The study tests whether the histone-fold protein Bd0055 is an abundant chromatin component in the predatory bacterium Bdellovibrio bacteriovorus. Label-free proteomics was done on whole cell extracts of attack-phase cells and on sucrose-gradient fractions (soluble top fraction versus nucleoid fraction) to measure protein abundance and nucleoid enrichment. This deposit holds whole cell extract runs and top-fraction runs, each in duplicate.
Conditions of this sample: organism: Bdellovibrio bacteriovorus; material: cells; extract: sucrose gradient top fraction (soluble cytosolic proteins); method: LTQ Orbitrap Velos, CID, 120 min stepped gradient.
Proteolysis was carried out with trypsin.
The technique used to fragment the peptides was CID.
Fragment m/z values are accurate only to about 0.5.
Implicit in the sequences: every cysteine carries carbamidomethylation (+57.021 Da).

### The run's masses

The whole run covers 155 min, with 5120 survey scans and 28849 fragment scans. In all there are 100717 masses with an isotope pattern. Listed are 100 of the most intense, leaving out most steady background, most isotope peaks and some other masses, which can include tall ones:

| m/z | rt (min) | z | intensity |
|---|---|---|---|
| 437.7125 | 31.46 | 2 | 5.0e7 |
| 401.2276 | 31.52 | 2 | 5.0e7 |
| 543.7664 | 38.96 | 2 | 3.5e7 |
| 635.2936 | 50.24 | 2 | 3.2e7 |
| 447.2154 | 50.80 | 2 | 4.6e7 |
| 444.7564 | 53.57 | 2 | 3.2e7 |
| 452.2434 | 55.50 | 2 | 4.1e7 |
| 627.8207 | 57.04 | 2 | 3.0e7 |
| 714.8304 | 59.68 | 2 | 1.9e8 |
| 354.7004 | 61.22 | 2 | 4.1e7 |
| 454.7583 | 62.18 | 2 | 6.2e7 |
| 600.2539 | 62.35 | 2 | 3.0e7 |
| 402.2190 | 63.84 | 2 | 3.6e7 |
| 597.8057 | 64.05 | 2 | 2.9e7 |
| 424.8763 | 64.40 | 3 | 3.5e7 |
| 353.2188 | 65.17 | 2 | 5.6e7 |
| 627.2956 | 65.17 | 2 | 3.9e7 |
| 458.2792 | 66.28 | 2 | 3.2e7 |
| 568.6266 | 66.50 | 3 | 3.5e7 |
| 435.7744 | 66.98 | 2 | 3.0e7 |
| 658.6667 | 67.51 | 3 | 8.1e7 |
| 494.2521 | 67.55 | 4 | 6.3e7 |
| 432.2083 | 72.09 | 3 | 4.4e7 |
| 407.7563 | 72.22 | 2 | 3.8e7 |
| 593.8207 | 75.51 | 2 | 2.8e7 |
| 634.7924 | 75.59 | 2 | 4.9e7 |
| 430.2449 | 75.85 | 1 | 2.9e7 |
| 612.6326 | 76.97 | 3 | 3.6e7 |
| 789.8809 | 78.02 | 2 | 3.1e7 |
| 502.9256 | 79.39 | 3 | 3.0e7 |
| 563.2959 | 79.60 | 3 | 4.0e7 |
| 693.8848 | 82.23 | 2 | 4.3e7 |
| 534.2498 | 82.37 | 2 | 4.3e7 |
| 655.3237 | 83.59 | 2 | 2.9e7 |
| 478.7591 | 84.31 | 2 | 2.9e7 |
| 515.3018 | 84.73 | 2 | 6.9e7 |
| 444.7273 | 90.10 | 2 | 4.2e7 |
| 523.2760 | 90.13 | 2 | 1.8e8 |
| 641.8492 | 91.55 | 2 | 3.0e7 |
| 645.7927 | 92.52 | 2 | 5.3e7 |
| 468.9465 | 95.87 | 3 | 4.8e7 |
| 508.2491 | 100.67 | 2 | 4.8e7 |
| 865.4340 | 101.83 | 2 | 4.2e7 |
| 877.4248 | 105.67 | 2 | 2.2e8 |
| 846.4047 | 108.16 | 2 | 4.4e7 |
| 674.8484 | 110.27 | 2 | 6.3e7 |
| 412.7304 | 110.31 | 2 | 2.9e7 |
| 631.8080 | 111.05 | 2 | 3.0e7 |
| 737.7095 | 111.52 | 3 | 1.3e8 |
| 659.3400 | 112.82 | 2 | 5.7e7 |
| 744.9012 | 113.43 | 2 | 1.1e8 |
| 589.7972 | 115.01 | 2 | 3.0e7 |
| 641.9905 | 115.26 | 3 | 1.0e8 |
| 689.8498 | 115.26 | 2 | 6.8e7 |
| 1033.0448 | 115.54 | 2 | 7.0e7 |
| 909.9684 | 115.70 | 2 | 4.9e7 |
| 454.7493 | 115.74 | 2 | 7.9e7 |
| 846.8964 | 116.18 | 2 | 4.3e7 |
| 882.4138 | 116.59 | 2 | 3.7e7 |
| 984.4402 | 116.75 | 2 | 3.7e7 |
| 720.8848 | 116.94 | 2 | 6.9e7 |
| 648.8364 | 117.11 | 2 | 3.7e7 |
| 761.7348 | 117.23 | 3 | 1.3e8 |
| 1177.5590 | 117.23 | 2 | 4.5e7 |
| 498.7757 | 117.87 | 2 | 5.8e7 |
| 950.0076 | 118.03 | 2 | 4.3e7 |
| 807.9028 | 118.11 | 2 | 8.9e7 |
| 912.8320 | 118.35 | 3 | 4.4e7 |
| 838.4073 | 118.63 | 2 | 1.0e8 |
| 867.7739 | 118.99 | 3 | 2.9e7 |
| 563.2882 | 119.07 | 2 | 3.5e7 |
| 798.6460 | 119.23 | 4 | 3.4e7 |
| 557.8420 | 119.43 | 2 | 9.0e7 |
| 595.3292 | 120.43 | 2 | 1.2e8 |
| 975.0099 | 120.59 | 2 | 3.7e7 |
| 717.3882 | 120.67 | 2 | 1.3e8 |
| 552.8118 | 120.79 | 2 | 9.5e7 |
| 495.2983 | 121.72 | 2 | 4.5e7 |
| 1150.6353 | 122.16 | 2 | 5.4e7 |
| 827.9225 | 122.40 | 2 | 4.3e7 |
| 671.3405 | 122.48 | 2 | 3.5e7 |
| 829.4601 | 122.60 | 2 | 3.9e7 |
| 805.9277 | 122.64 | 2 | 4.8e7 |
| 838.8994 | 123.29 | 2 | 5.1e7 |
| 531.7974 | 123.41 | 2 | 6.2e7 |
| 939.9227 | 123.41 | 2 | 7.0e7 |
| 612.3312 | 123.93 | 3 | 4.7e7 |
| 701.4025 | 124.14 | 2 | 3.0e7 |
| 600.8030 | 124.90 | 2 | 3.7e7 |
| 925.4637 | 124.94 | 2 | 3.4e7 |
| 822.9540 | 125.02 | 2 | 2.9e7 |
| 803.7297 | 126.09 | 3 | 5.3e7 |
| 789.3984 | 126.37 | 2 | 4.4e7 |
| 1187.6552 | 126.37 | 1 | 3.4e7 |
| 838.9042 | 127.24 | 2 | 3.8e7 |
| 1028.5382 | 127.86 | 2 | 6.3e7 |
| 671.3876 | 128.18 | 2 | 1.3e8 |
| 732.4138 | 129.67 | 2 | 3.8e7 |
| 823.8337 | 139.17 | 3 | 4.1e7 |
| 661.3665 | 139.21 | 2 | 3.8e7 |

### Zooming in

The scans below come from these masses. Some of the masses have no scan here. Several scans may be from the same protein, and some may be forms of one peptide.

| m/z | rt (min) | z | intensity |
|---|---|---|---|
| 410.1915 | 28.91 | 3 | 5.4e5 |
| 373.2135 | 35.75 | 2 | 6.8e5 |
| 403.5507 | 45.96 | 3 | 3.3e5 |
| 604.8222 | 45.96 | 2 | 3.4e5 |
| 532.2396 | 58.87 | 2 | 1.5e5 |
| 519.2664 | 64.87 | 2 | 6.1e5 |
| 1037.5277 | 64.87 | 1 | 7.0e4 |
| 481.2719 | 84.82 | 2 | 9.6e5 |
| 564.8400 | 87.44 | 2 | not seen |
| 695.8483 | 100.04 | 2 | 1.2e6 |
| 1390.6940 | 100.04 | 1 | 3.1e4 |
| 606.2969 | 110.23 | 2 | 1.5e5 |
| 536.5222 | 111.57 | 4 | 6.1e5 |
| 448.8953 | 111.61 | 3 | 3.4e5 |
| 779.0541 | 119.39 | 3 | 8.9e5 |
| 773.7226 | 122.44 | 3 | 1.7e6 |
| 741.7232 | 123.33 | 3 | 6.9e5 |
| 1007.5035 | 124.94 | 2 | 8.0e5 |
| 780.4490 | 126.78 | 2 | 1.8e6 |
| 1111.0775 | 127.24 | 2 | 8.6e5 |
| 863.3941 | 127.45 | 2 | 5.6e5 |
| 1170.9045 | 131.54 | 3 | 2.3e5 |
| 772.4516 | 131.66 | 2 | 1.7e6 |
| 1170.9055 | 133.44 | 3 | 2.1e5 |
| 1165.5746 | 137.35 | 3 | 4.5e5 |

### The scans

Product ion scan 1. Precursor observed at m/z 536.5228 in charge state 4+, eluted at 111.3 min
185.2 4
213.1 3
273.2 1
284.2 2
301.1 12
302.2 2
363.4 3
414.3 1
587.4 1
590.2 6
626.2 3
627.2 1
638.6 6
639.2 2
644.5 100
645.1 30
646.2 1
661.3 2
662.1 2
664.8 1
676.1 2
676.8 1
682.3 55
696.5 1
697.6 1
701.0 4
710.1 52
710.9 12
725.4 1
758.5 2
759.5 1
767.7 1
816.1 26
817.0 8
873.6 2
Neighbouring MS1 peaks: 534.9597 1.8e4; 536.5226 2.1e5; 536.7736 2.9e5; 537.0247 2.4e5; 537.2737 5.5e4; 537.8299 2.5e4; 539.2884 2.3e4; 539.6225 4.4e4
Assignment: VLYHPDPPTIHDFYGFPK
How sure: secure
Marked peaks:
185.2 a2
213.1 b2
363.4 b6(2+)
590.2 y15(3+)
644.5 y16(3+)
682.3 y17(3+)
701.0 y12-H2O(2+)
710.1 y12(2+)
816.1 y14(2+)

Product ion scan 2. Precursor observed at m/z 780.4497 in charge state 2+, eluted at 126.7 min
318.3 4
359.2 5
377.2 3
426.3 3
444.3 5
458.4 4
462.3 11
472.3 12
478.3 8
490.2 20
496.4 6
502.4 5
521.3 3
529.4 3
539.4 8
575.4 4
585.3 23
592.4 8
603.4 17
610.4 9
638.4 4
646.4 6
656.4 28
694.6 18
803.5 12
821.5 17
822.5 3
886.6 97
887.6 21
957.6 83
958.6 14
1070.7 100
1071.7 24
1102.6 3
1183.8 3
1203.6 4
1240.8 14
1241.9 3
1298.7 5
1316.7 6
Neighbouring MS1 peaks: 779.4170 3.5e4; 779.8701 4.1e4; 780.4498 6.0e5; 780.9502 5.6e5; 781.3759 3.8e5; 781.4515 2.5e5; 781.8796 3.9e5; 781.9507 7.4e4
Assignment: TAM[Oxidation]GILAFPLATLPK
How sure: secure
Marked peaks:
359.2 b4-H2O
377.2 b4
458.4 y4
462.3 a5
472.3 b5-H2O
490.2 b5
529.4 y5
575.4 a6
585.3 b6-H2O
592.4 y11(2+)
603.4 b6
646.4 a7
656.4 b7-H2O
694.6 y13(2+)
803.5 b8-H2O
821.5 b8
822.5 b8+i
886.6 y8
887.6 y8+i
957.6 y9
958.6 y9+i
1070.7 y10
1071.7 y10+i
1102.6 b11
1183.8 y11
1203.6 b12
1240.8 y12
1241.9 y12+i
1298.7 b13-H2O
1316.7 b13

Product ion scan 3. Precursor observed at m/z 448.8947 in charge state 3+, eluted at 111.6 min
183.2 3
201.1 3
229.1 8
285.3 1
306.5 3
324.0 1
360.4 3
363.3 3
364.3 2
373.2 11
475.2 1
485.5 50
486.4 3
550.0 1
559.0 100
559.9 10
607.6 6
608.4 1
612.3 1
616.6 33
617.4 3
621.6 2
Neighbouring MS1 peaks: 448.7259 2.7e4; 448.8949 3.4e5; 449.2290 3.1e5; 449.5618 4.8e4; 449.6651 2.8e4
Assignment: LDFPLFHDQGR
How sure: secure
Marked peaks:
201.1 a2
229.1 b2
360.4 y3
373.2 y9(3+)
485.5 y8(2+)
559.0 y9(2+)
612.3 y5
616.6 y10(2+)

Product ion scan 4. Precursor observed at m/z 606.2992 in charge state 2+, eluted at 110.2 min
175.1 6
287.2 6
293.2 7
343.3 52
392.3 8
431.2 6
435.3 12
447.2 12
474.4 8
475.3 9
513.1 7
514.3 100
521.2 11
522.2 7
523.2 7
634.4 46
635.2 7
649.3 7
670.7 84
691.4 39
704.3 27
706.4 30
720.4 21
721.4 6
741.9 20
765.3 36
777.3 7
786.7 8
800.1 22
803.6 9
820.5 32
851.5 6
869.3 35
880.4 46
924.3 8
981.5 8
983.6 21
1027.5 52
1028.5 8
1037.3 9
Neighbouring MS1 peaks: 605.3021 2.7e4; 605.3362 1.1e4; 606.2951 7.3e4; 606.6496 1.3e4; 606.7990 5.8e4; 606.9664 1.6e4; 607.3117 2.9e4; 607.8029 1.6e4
Assignment: ALFDMQYPAR
How sure: secure
Marked peaks:
175.1 y1
343.3 y3
447.2 b4
514.3 y8(2+)
634.4 y5
635.2 y5+i
706.4 b6
765.3 y6
851.5 b7-H2O
869.3 b7
880.4 y7
1027.5 y8
1028.5 y8+i

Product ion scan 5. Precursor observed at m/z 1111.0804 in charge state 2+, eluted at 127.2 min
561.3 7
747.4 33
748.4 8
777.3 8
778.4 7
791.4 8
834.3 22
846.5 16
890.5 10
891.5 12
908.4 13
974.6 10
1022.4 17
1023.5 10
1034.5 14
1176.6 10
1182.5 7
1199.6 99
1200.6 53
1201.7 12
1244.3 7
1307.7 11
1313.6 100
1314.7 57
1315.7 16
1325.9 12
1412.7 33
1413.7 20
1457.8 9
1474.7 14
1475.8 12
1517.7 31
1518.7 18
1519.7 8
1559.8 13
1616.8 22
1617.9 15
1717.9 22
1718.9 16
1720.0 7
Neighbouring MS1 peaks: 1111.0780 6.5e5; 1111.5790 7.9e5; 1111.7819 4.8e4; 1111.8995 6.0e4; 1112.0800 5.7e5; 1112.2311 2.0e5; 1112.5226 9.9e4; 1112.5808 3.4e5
Assignment: FGLSVTGFVNPQQVWTNAGAK
How sure: secure
Marked peaks:
561.3 y6
747.4 y7
748.4 y7+i
791.4 b8-H2O
846.5 y8
890.5 b9-H2O
908.4 b9
974.6 y9
1022.4 b10
1023.5 b10+i
1182.5 y11-NH3
1199.6 y11
1200.6 y11+i
1313.6 y12
1314.7 y12+i
1412.7 y13
1413.7 y13+i
1457.8 b14-NH3
1474.7 b14
1475.8 b14+i
1559.8 y14
1616.8 y15
1617.9 y15+i
1717.9 y16
1718.9 y16+i

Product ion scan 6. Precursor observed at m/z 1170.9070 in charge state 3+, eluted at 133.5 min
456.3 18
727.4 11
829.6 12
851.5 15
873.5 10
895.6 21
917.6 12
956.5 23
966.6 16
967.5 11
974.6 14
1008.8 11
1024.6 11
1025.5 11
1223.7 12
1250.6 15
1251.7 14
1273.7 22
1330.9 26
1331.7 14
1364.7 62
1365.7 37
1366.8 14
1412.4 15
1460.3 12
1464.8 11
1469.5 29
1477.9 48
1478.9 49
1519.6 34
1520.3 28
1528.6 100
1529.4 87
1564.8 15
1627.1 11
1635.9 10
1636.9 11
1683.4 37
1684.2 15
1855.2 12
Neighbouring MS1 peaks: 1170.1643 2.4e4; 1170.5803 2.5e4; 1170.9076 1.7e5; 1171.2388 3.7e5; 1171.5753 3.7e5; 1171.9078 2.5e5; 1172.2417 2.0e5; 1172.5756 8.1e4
Assignment: RQEVQEADIM[Oxidation]EALQSMATVNNAVDYMTPVLK
How sure: favoured
Close rivals: RQEVQEADIMEALQSM[Oxidation]ATVNNAVDYMTPVLK (outside chance)
Marked peaks, assuming the first:
456.3 y4
829.6 b14(2+)
851.5 y7
956.5 b8
966.6 y8
967.5 y8+i
1024.6 b18(2+)
1223.7 b22(2+)
1250.6 y11
1251.7 y11+i
1330.9 b24(2+)
1364.7 y12
1365.7 y12+i
1412.4 b25(2+)
1477.9 b26(2+)
1519.6 b27-H2O(2+) or b27-NH3(2+)
1528.6 b27(2+)
1564.8 y14
1635.9 y15
1636.9 y15+i

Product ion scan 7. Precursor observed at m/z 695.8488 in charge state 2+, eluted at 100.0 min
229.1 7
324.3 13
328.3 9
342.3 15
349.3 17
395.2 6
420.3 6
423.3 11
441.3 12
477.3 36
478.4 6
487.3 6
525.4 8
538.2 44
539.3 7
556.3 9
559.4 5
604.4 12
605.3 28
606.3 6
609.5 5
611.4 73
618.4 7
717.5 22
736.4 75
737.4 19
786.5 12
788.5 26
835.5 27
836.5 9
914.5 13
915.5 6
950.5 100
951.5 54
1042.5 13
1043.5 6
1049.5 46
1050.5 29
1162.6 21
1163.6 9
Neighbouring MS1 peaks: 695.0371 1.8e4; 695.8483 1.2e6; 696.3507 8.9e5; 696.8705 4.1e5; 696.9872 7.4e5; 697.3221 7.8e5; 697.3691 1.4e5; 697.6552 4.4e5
Assignment: EVIVDVMQGASDK
How sure: secure
Marked peaks:
229.1 b2
324.3 b3-H2O
342.3 b3
349.3 y3
420.3 y4
423.3 b4-H2O
441.3 b4
477.3 y5
478.4 y5+i
525.4 y10(2+)
538.2 b5-H2O
556.3 b5
605.3 y6
606.3 y6+i
736.4 y7
737.4 y7+i
786.5 b7
835.5 y8
836.5 y8+i
914.5 b8
915.5 b8+i
950.5 y9
951.5 y9+i
1042.5 b10
1043.5 b10+i
1049.5 y10
1050.5 y10+i
1162.6 y11
1163.6 y11+i

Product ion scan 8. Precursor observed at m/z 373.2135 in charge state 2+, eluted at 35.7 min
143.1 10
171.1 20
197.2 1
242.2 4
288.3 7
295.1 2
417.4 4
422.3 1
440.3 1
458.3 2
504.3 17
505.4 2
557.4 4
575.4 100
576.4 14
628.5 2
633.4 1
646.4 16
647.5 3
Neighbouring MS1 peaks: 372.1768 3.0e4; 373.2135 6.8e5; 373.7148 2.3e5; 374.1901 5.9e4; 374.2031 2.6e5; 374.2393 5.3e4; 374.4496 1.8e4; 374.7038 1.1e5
Assignment: VAASELR
How sure: secure
Marked peaks:
143.1 a2
171.1 b2
242.2 b3
288.3 y2
417.4 y3
440.3 b5-H2O
458.3 b5
504.3 y4
505.4 y4+i
557.4 y5-H2O
575.4 y5
576.4 y5+i
628.5 y6-H2O
646.4 y6
647.5 y6+i

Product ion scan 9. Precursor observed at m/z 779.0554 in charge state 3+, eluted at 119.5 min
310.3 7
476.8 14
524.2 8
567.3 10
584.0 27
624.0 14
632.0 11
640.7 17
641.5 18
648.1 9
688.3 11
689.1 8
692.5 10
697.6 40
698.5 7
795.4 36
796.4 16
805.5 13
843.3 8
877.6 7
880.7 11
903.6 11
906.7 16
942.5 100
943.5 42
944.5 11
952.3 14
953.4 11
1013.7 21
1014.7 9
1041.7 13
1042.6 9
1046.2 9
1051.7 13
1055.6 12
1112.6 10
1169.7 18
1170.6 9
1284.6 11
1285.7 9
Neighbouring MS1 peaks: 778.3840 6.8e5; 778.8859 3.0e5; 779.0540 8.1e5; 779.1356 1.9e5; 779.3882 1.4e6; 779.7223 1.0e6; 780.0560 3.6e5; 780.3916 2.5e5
Assignment: FPAAHPALM[Oxidation]VDGGLFDDAAIYK
How sure: secure
Marked peaks:
310.3 y2
476.8 b9(2+)
524.2 b5
584.0 b11(2+)
632.0 b13-H2O(2+)
640.7 b13(2+)
692.5 y13(2+) or b7
697.6 b14(2+)
795.4 y7
796.4 y7+i
805.5 b8
906.7 y17(2+)
942.5 y8
943.5 y8+i
1013.7 b20(2+)
1046.2 y20(2+)
1055.6 y9
1112.6 y10
1169.7 y11
1170.6 y11+i
1284.6 y12
1285.7 y12+i

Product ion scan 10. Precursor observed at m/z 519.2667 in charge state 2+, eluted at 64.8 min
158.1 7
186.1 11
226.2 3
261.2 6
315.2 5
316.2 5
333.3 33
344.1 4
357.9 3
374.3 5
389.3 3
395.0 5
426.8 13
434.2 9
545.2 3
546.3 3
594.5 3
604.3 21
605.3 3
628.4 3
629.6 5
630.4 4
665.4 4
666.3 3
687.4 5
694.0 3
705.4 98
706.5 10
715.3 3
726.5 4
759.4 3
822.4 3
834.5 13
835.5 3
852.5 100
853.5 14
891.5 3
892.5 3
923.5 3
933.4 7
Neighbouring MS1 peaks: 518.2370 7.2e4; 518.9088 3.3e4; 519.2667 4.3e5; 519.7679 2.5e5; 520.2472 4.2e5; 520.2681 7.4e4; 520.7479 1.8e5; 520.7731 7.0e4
Assignment: NAFTETLNK
How sure: secure
Marked peaks:
158.1 a2
186.1 b2
261.2 y2
315.2 b3-H2O
333.3 b3
374.3 y3
426.8 y7(2+)
434.2 b4
545.2 b5-H2O
546.3 b5-NH3
604.3 y5
605.3 y5+i
687.4 y6-H2O
705.4 y6
706.5 y6+i
759.4 b7-H2O
834.5 y7-H2O
852.5 y7
853.5 y7+i
891.5 b8
923.5 y8

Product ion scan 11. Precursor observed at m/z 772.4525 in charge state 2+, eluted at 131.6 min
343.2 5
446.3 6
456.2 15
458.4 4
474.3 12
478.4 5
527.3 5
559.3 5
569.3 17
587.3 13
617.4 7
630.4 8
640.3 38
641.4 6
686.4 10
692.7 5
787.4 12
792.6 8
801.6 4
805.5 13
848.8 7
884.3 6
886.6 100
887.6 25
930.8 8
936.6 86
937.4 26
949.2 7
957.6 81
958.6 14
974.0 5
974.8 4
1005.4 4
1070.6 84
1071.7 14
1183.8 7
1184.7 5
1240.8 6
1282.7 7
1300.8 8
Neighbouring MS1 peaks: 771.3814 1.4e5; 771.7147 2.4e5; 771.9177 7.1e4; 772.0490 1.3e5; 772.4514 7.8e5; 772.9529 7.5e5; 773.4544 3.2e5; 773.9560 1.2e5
Relative to scan 2, this peptide measures about 15.99 Da lighter. Shared peaks include that scan's y4, y8, y9, y10, y11 and y12. Shifted by that mass, divided by the ion's charge: scan 2's b5 to 474.3, b6 to 587.3, b8 to 805.5, b13 to 1300.8, y13(2+) to 686.4.
Assignment: TAMGILAFPLATLPK
How sure: secure
Marked peaks:
343.2 b4-H2O
446.3 a5
456.2 b5-H2O
458.4 y4
474.3 b5
559.3 a6
569.3 b6-H2O
587.3 b6
630.4 a7
640.3 b7-H2O
641.4 b7-H2O+i
686.4 y13(2+)
787.4 b8-H2O
805.5 b8
886.6 y8
887.6 y8+i
957.6 y9
958.6 y9+i
1070.6 y10
1071.7 y10+i
1183.8 y11
1184.7 y11+i
1240.8 y12
1282.7 b13-H2O
1300.8 b13

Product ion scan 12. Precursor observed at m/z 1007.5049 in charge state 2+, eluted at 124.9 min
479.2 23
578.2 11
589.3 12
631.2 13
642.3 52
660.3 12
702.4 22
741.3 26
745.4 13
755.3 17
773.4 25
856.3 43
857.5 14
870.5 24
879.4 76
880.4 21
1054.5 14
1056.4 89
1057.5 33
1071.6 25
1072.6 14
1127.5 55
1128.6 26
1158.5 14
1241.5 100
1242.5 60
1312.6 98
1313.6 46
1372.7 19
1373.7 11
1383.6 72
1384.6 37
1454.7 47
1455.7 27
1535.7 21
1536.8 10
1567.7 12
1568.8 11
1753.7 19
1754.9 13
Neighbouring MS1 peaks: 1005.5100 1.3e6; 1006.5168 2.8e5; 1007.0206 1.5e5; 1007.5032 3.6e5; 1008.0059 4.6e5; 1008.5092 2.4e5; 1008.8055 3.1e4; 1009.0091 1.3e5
Assignment: LFGEIAAANALSDVYAM[Oxidation]GGK
How sure: secure
Marked peaks:
479.2 y5
631.2 b6
642.3 y6
702.4 b7
741.3 y7
745.4 a8
755.3 b8-H2O
773.4 b8
856.3 y8
857.5 y8+i
870.5 b9-NH3
1054.5 b11-NH3
1056.4 y10
1057.5 y10+i
1071.6 b11
1072.6 b11+i
1127.5 y11
1128.6 y11+i
1158.5 b12
1241.5 y12
1242.5 y12+i
1312.6 y13
1313.6 y13+i
1372.7 b14
1373.7 b14+i
1383.6 y14
1384.6 y14+i
1454.7 y15
1455.7 y15+i
1535.7 b15
1536.8 b15+i
1567.7 y16
1568.8 y16+i
1753.7 y18 or b17

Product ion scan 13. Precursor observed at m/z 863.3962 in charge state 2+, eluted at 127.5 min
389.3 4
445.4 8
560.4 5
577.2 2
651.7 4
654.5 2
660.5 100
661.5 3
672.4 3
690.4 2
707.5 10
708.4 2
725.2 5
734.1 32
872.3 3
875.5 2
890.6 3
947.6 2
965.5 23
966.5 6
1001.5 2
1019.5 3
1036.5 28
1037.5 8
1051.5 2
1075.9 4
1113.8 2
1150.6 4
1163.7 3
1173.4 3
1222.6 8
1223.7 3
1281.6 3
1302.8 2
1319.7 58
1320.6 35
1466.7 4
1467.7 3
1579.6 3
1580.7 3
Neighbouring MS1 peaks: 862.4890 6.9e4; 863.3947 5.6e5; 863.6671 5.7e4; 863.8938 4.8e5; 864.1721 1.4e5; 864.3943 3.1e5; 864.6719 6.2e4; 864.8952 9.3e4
Assignment: DGSFPWAEEFDGQIK
How sure: secure
Marked peaks:
389.3 b4-H2O
445.4 y4
560.4 y5
660.5 y11(2+)
672.4 b6-H2O
707.5 y6
708.4 y6+i
734.1 y12(2+)
872.3 b8-H2O
890.6 b8
947.6 y8-H2O
965.5 y8
966.5 y8+i
1001.5 b9-H2O
1036.5 y9
1037.5 y9+i
1222.6 y10
1223.7 y10+i
1281.6 b11
1319.7 y11
1320.6 y11+i
1579.6 b14
1580.7 b14+i

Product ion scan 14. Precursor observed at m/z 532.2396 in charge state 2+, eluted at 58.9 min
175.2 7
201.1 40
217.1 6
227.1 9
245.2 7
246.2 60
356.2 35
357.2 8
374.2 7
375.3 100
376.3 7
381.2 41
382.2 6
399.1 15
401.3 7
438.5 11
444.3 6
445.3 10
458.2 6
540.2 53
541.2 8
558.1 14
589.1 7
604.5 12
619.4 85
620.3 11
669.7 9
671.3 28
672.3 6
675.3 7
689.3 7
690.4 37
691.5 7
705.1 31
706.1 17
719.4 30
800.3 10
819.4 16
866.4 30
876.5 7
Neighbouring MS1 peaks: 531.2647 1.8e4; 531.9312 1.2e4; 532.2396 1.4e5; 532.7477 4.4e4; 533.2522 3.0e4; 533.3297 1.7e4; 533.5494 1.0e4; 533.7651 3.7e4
Assignment: EDEALMEAR
How sure: secure
Marked peaks:
175.2 y1
217.1 a2
227.1 b2-H2O
245.2 b2
246.2 y2
356.2 b3-H2O
374.2 b3
375.3 y3
376.3 y3+i
401.3 y7-H2O(2+)
445.3 b4
540.2 b5-H2O
541.2 b5-H2O+i
619.4 y5
620.3 y5+i
671.3 b6-H2O
689.3 b6
690.4 y6
691.5 y6+i
800.3 b7-H2O
819.4 y7

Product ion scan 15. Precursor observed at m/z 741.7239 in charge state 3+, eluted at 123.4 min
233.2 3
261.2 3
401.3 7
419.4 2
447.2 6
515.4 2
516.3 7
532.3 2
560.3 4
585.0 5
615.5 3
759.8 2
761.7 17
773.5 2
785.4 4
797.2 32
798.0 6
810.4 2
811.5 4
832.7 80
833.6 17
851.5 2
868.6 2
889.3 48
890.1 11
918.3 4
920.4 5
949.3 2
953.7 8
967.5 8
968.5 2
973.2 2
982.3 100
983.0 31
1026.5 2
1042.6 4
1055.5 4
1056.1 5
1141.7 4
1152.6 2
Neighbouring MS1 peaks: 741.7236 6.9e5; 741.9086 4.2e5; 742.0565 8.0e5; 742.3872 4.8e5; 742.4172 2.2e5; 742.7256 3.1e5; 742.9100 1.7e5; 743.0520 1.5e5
Assignment: LFGEIAAANALSDVYAMGGKPK
How sure: probable
Marked peaks:
233.2 a2
261.2 b2
447.2 b4
560.3 b5
761.7 y15(2+)
773.5 b8
797.2 y16(2+)
832.7 y17(2+)
851.5 y8
889.3 y18(2+)
953.7 y19(2+)
982.3 y20(2+)
1055.5 y21(2+)
1152.6 y11

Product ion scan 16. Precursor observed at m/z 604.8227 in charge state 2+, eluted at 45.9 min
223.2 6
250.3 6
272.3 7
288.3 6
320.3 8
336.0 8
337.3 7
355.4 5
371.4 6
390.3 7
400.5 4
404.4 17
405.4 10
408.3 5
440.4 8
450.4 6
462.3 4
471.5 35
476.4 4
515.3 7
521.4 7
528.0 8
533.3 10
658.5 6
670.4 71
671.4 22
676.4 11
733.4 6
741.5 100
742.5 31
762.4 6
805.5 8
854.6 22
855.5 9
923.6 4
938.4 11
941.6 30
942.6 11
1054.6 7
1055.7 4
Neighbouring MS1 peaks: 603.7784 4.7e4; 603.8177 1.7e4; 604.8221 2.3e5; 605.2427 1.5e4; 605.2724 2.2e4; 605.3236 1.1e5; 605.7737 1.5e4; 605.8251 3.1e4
Assignment: GPLSIAHETQR
How sure: secure
Marked peaks:
250.3 b3-H2O
337.3 b4-H2O
355.4 b4
371.4 y6(2+)
404.4 y3
440.4 a5
450.4 b5-H2O
471.5 y8(2+)
515.3 y4-H2O
521.4 b6-H2O
528.0 y9(2+)
533.3 y4
658.5 b7-H2O
670.4 y5
671.4 y5+i
676.4 b7
741.5 y6
742.5 y6+i
805.5 b8
854.6 y7
855.5 y7+i
923.6 y8-H2O
941.6 y8
942.6 y8+i
1054.6 y9
1055.7 y9+i

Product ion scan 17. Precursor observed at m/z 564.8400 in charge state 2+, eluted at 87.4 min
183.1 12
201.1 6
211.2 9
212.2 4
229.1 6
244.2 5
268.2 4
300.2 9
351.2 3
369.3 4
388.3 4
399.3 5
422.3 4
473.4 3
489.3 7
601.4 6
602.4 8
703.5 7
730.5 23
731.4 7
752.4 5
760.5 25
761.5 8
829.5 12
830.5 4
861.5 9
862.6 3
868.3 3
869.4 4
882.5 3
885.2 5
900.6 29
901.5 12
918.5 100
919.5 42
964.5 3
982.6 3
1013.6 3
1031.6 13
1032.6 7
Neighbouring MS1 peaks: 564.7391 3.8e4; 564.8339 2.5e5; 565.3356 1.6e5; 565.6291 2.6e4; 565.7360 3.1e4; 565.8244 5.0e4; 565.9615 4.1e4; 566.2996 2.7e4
Assignment: PLGTGTLTAGLK
How sure: probable
Marked peaks:
183.1 a2
211.2 b2
268.2 b3
300.2 y3-NH3
351.2 b4-H2O
369.3 b4
388.3 y4
422.3 y9-H2O(2+)
489.3 y5
602.4 y6
703.5 y7
760.5 y8
761.5 y8+i
861.5 y9
862.6 y9+i
869.4 b10
900.6 y10-H2O
918.5 y10
919.5 y10+i
964.5 b11-H2O
982.6 b11
1013.6 y11-H2O
1031.6 y11
1032.6 y11+i

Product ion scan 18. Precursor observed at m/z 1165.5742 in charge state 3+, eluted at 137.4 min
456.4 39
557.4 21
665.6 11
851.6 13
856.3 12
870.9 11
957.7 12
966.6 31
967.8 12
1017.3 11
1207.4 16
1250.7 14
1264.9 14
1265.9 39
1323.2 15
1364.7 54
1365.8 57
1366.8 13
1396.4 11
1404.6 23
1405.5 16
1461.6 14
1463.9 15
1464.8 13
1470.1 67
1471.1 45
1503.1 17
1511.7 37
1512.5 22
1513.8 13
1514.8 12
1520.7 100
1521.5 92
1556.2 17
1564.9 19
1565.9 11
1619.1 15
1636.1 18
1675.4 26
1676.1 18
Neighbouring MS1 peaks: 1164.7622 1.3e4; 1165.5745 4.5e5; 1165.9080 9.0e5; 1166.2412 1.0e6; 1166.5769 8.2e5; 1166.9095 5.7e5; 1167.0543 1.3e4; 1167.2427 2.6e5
Assignment: RQEVQEADIMEALQSMATVNNAVDYMTPVLK
How sure: probable
Marked peaks:
456.4 y4
557.4 y5
665.6 b11(2+)
851.6 y7
856.3 b15-H2O(2+)
966.6 y8
967.8 y8+i
1250.7 y11
1364.7 y12
1365.8 y12+i
1404.6 b25(2+)
1463.9 y13
1464.8 y13+i
1470.1 b26(2+)
1511.7 b27-H2O(2+) or b27-NH3(2+)
1513.8 b13
1514.8 b13+i
1564.9 y14
1565.9 y14+i
1636.1 y15

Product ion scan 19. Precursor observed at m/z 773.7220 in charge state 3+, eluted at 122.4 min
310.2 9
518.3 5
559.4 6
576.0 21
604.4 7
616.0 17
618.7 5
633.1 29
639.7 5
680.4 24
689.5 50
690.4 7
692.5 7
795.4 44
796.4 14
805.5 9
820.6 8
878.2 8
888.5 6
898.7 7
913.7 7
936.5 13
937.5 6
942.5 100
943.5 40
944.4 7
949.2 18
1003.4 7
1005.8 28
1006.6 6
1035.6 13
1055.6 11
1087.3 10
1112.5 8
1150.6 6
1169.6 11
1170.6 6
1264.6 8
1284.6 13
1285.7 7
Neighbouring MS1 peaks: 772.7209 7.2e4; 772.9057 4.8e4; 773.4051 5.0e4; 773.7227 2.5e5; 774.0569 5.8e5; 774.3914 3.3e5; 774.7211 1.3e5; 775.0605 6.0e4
Relative to scan 9, this peptide measures about 16.00 Da lighter. The peaks in common include scan 9's b8, y2, y7, y8, y9, y10, y11 and y12. Moved by the same mass, divided by the ion's charge: scan 9's b11(2+) to 576.0, b13(2+) to 633.1, b14(2+) to 689.5, b20(2+) to 1005.8, y17(2+) to 898.7.
Assignment: FPAAHPALMVDGGLFDDAAIYK
How sure: secure
Marked peaks:
310.2 y2
518.3 b10(2+)
576.0 b11(2+)
604.4 b12(2+)
633.1 b13(2+)
680.4 y6
689.5 b14(2+)
795.4 y7
796.4 y7+i
805.5 b8
820.6 b16(2+)
878.2 b17(2+)
898.7 y17(2+)
913.7 b18(2+)
936.5 b9
937.5 b9+i
942.5 y8
943.5 y8+i
949.2 b19(2+)
1005.8 b20(2+)
1035.6 b10
1055.6 y9
1087.3 b21(2+)
1112.5 y10
1150.6 b11
1169.6 y11
1170.6 y11+i
1264.6 b13
1284.6 y12
1285.7 y12+i

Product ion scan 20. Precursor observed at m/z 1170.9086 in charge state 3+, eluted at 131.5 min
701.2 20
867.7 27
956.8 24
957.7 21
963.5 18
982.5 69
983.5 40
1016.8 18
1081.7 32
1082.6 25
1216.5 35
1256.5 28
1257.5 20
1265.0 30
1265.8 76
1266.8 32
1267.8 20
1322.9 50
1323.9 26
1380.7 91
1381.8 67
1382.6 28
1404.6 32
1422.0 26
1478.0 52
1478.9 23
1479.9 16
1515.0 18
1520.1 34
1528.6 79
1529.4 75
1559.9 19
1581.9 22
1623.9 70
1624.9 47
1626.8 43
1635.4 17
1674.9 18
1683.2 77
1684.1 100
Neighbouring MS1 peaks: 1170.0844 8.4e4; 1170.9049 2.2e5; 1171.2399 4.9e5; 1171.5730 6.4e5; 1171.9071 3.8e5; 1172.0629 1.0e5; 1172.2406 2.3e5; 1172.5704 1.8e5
Against scan 18, this peptide measures about 16.00 Da heavier. The peaks in common include that scan's b25(2+). Moved by the same mass, divided by the ion's charge: that scan's b26(2+) to 1478.0, y7 to 867.7, y8 to 982.5, y12 to 1380.7.
Assignment: RQEVQEADIMEALQSMATVNNAVDYM[Oxidation]TPVLK
How sure: probable
Marked peaks:
701.2 b12(2+)
867.7 y7
956.8 b8
982.5 y8
983.5 y8+i
1016.8 b18(2+)
1081.7 y9
1082.6 y9+i
1256.5 b23-H2O(2+)
1322.9 b24(2+)
1380.7 y12
1381.8 y12+i
1404.6 b25(2+)
1478.0 b26(2+)
1528.6 b27(2+)
1623.9 b14-H2O
1624.9 b14-H2O+i
1683.2 b30(2+)

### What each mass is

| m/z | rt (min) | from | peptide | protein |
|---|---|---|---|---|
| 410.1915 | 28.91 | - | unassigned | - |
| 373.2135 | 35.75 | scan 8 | VAASELR | selD |
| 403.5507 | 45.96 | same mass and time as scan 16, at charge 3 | GPLSIAHETQR | ygiD |
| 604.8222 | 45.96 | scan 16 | GPLSIAHETQR | ygiD |
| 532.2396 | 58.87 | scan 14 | EDEALMEAR | pilN |
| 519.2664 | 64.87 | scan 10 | NAFTETLNK | ygiD |
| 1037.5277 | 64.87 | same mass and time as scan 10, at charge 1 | NAFTETLNK | ygiD |
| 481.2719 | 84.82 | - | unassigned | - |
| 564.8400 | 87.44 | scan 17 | PLGTGTLTAGLK | selD |
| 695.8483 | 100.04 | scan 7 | EVIVDVMQGASDK | selD |
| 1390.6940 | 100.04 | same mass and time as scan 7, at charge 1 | EVIVDVMQGASDK | selD |
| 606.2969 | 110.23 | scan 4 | ALFDMQYPAR | ygiD |
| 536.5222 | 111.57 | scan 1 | VLYHPDPPTIHDFYGFPK | ygiD |
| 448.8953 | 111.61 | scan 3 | LDFPLFHDQGR | resA |
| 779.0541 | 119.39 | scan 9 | FPAAHPALM[Oxidation]VDGGLFDDAAIYK | selD |
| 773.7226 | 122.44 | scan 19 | FPAAHPALMVDGGLFDDAAIYK | selD |
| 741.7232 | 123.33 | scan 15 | LFGEIAAANALSDVYAMGGKPK | selD |
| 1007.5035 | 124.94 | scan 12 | LFGEIAAANALSDVYAM[Oxidation]GGK | selD |
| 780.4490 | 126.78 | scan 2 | TAM[Oxidation]GILAFPLATLPK | selD |
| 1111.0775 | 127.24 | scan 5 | FGLSVTGFVNPQQVWTNAGAK | selD |
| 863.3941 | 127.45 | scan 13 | DGSFPWAEEFDGQIK | ygiD |
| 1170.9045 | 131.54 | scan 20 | RQEVQEADIMEALQSMATVNNAVDYM[Oxidation]TPVLK | selD |
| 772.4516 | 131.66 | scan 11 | TAMGILAFPLATLPK | selD |
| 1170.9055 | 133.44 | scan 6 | RQEVQEADIM[Oxidation]EALQSMATVNNAVDYMTPVLK (site uncertain) | selD |
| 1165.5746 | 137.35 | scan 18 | RQEVQEADIMEALQSMATVNNAVDYMTPVLK | selD |

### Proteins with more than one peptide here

- Scans 1, 4, 10, 13 and 16: 5 peptides of YgiD protein (ygiD, Q6MP60). These scans cover residues 21-29, 54-92 and 174-188 of its 256 residues.
- Scans 2, 5, 6, 7, 8, 9, 11, 12, 15, 17, 18, 19 and 20: 9 peptides of Selenide, water dikinase (selD, Q6MK42). These scans cover residues 21-27, 35-56, 79-128, 149-169 and 179-221 of its 350 residues.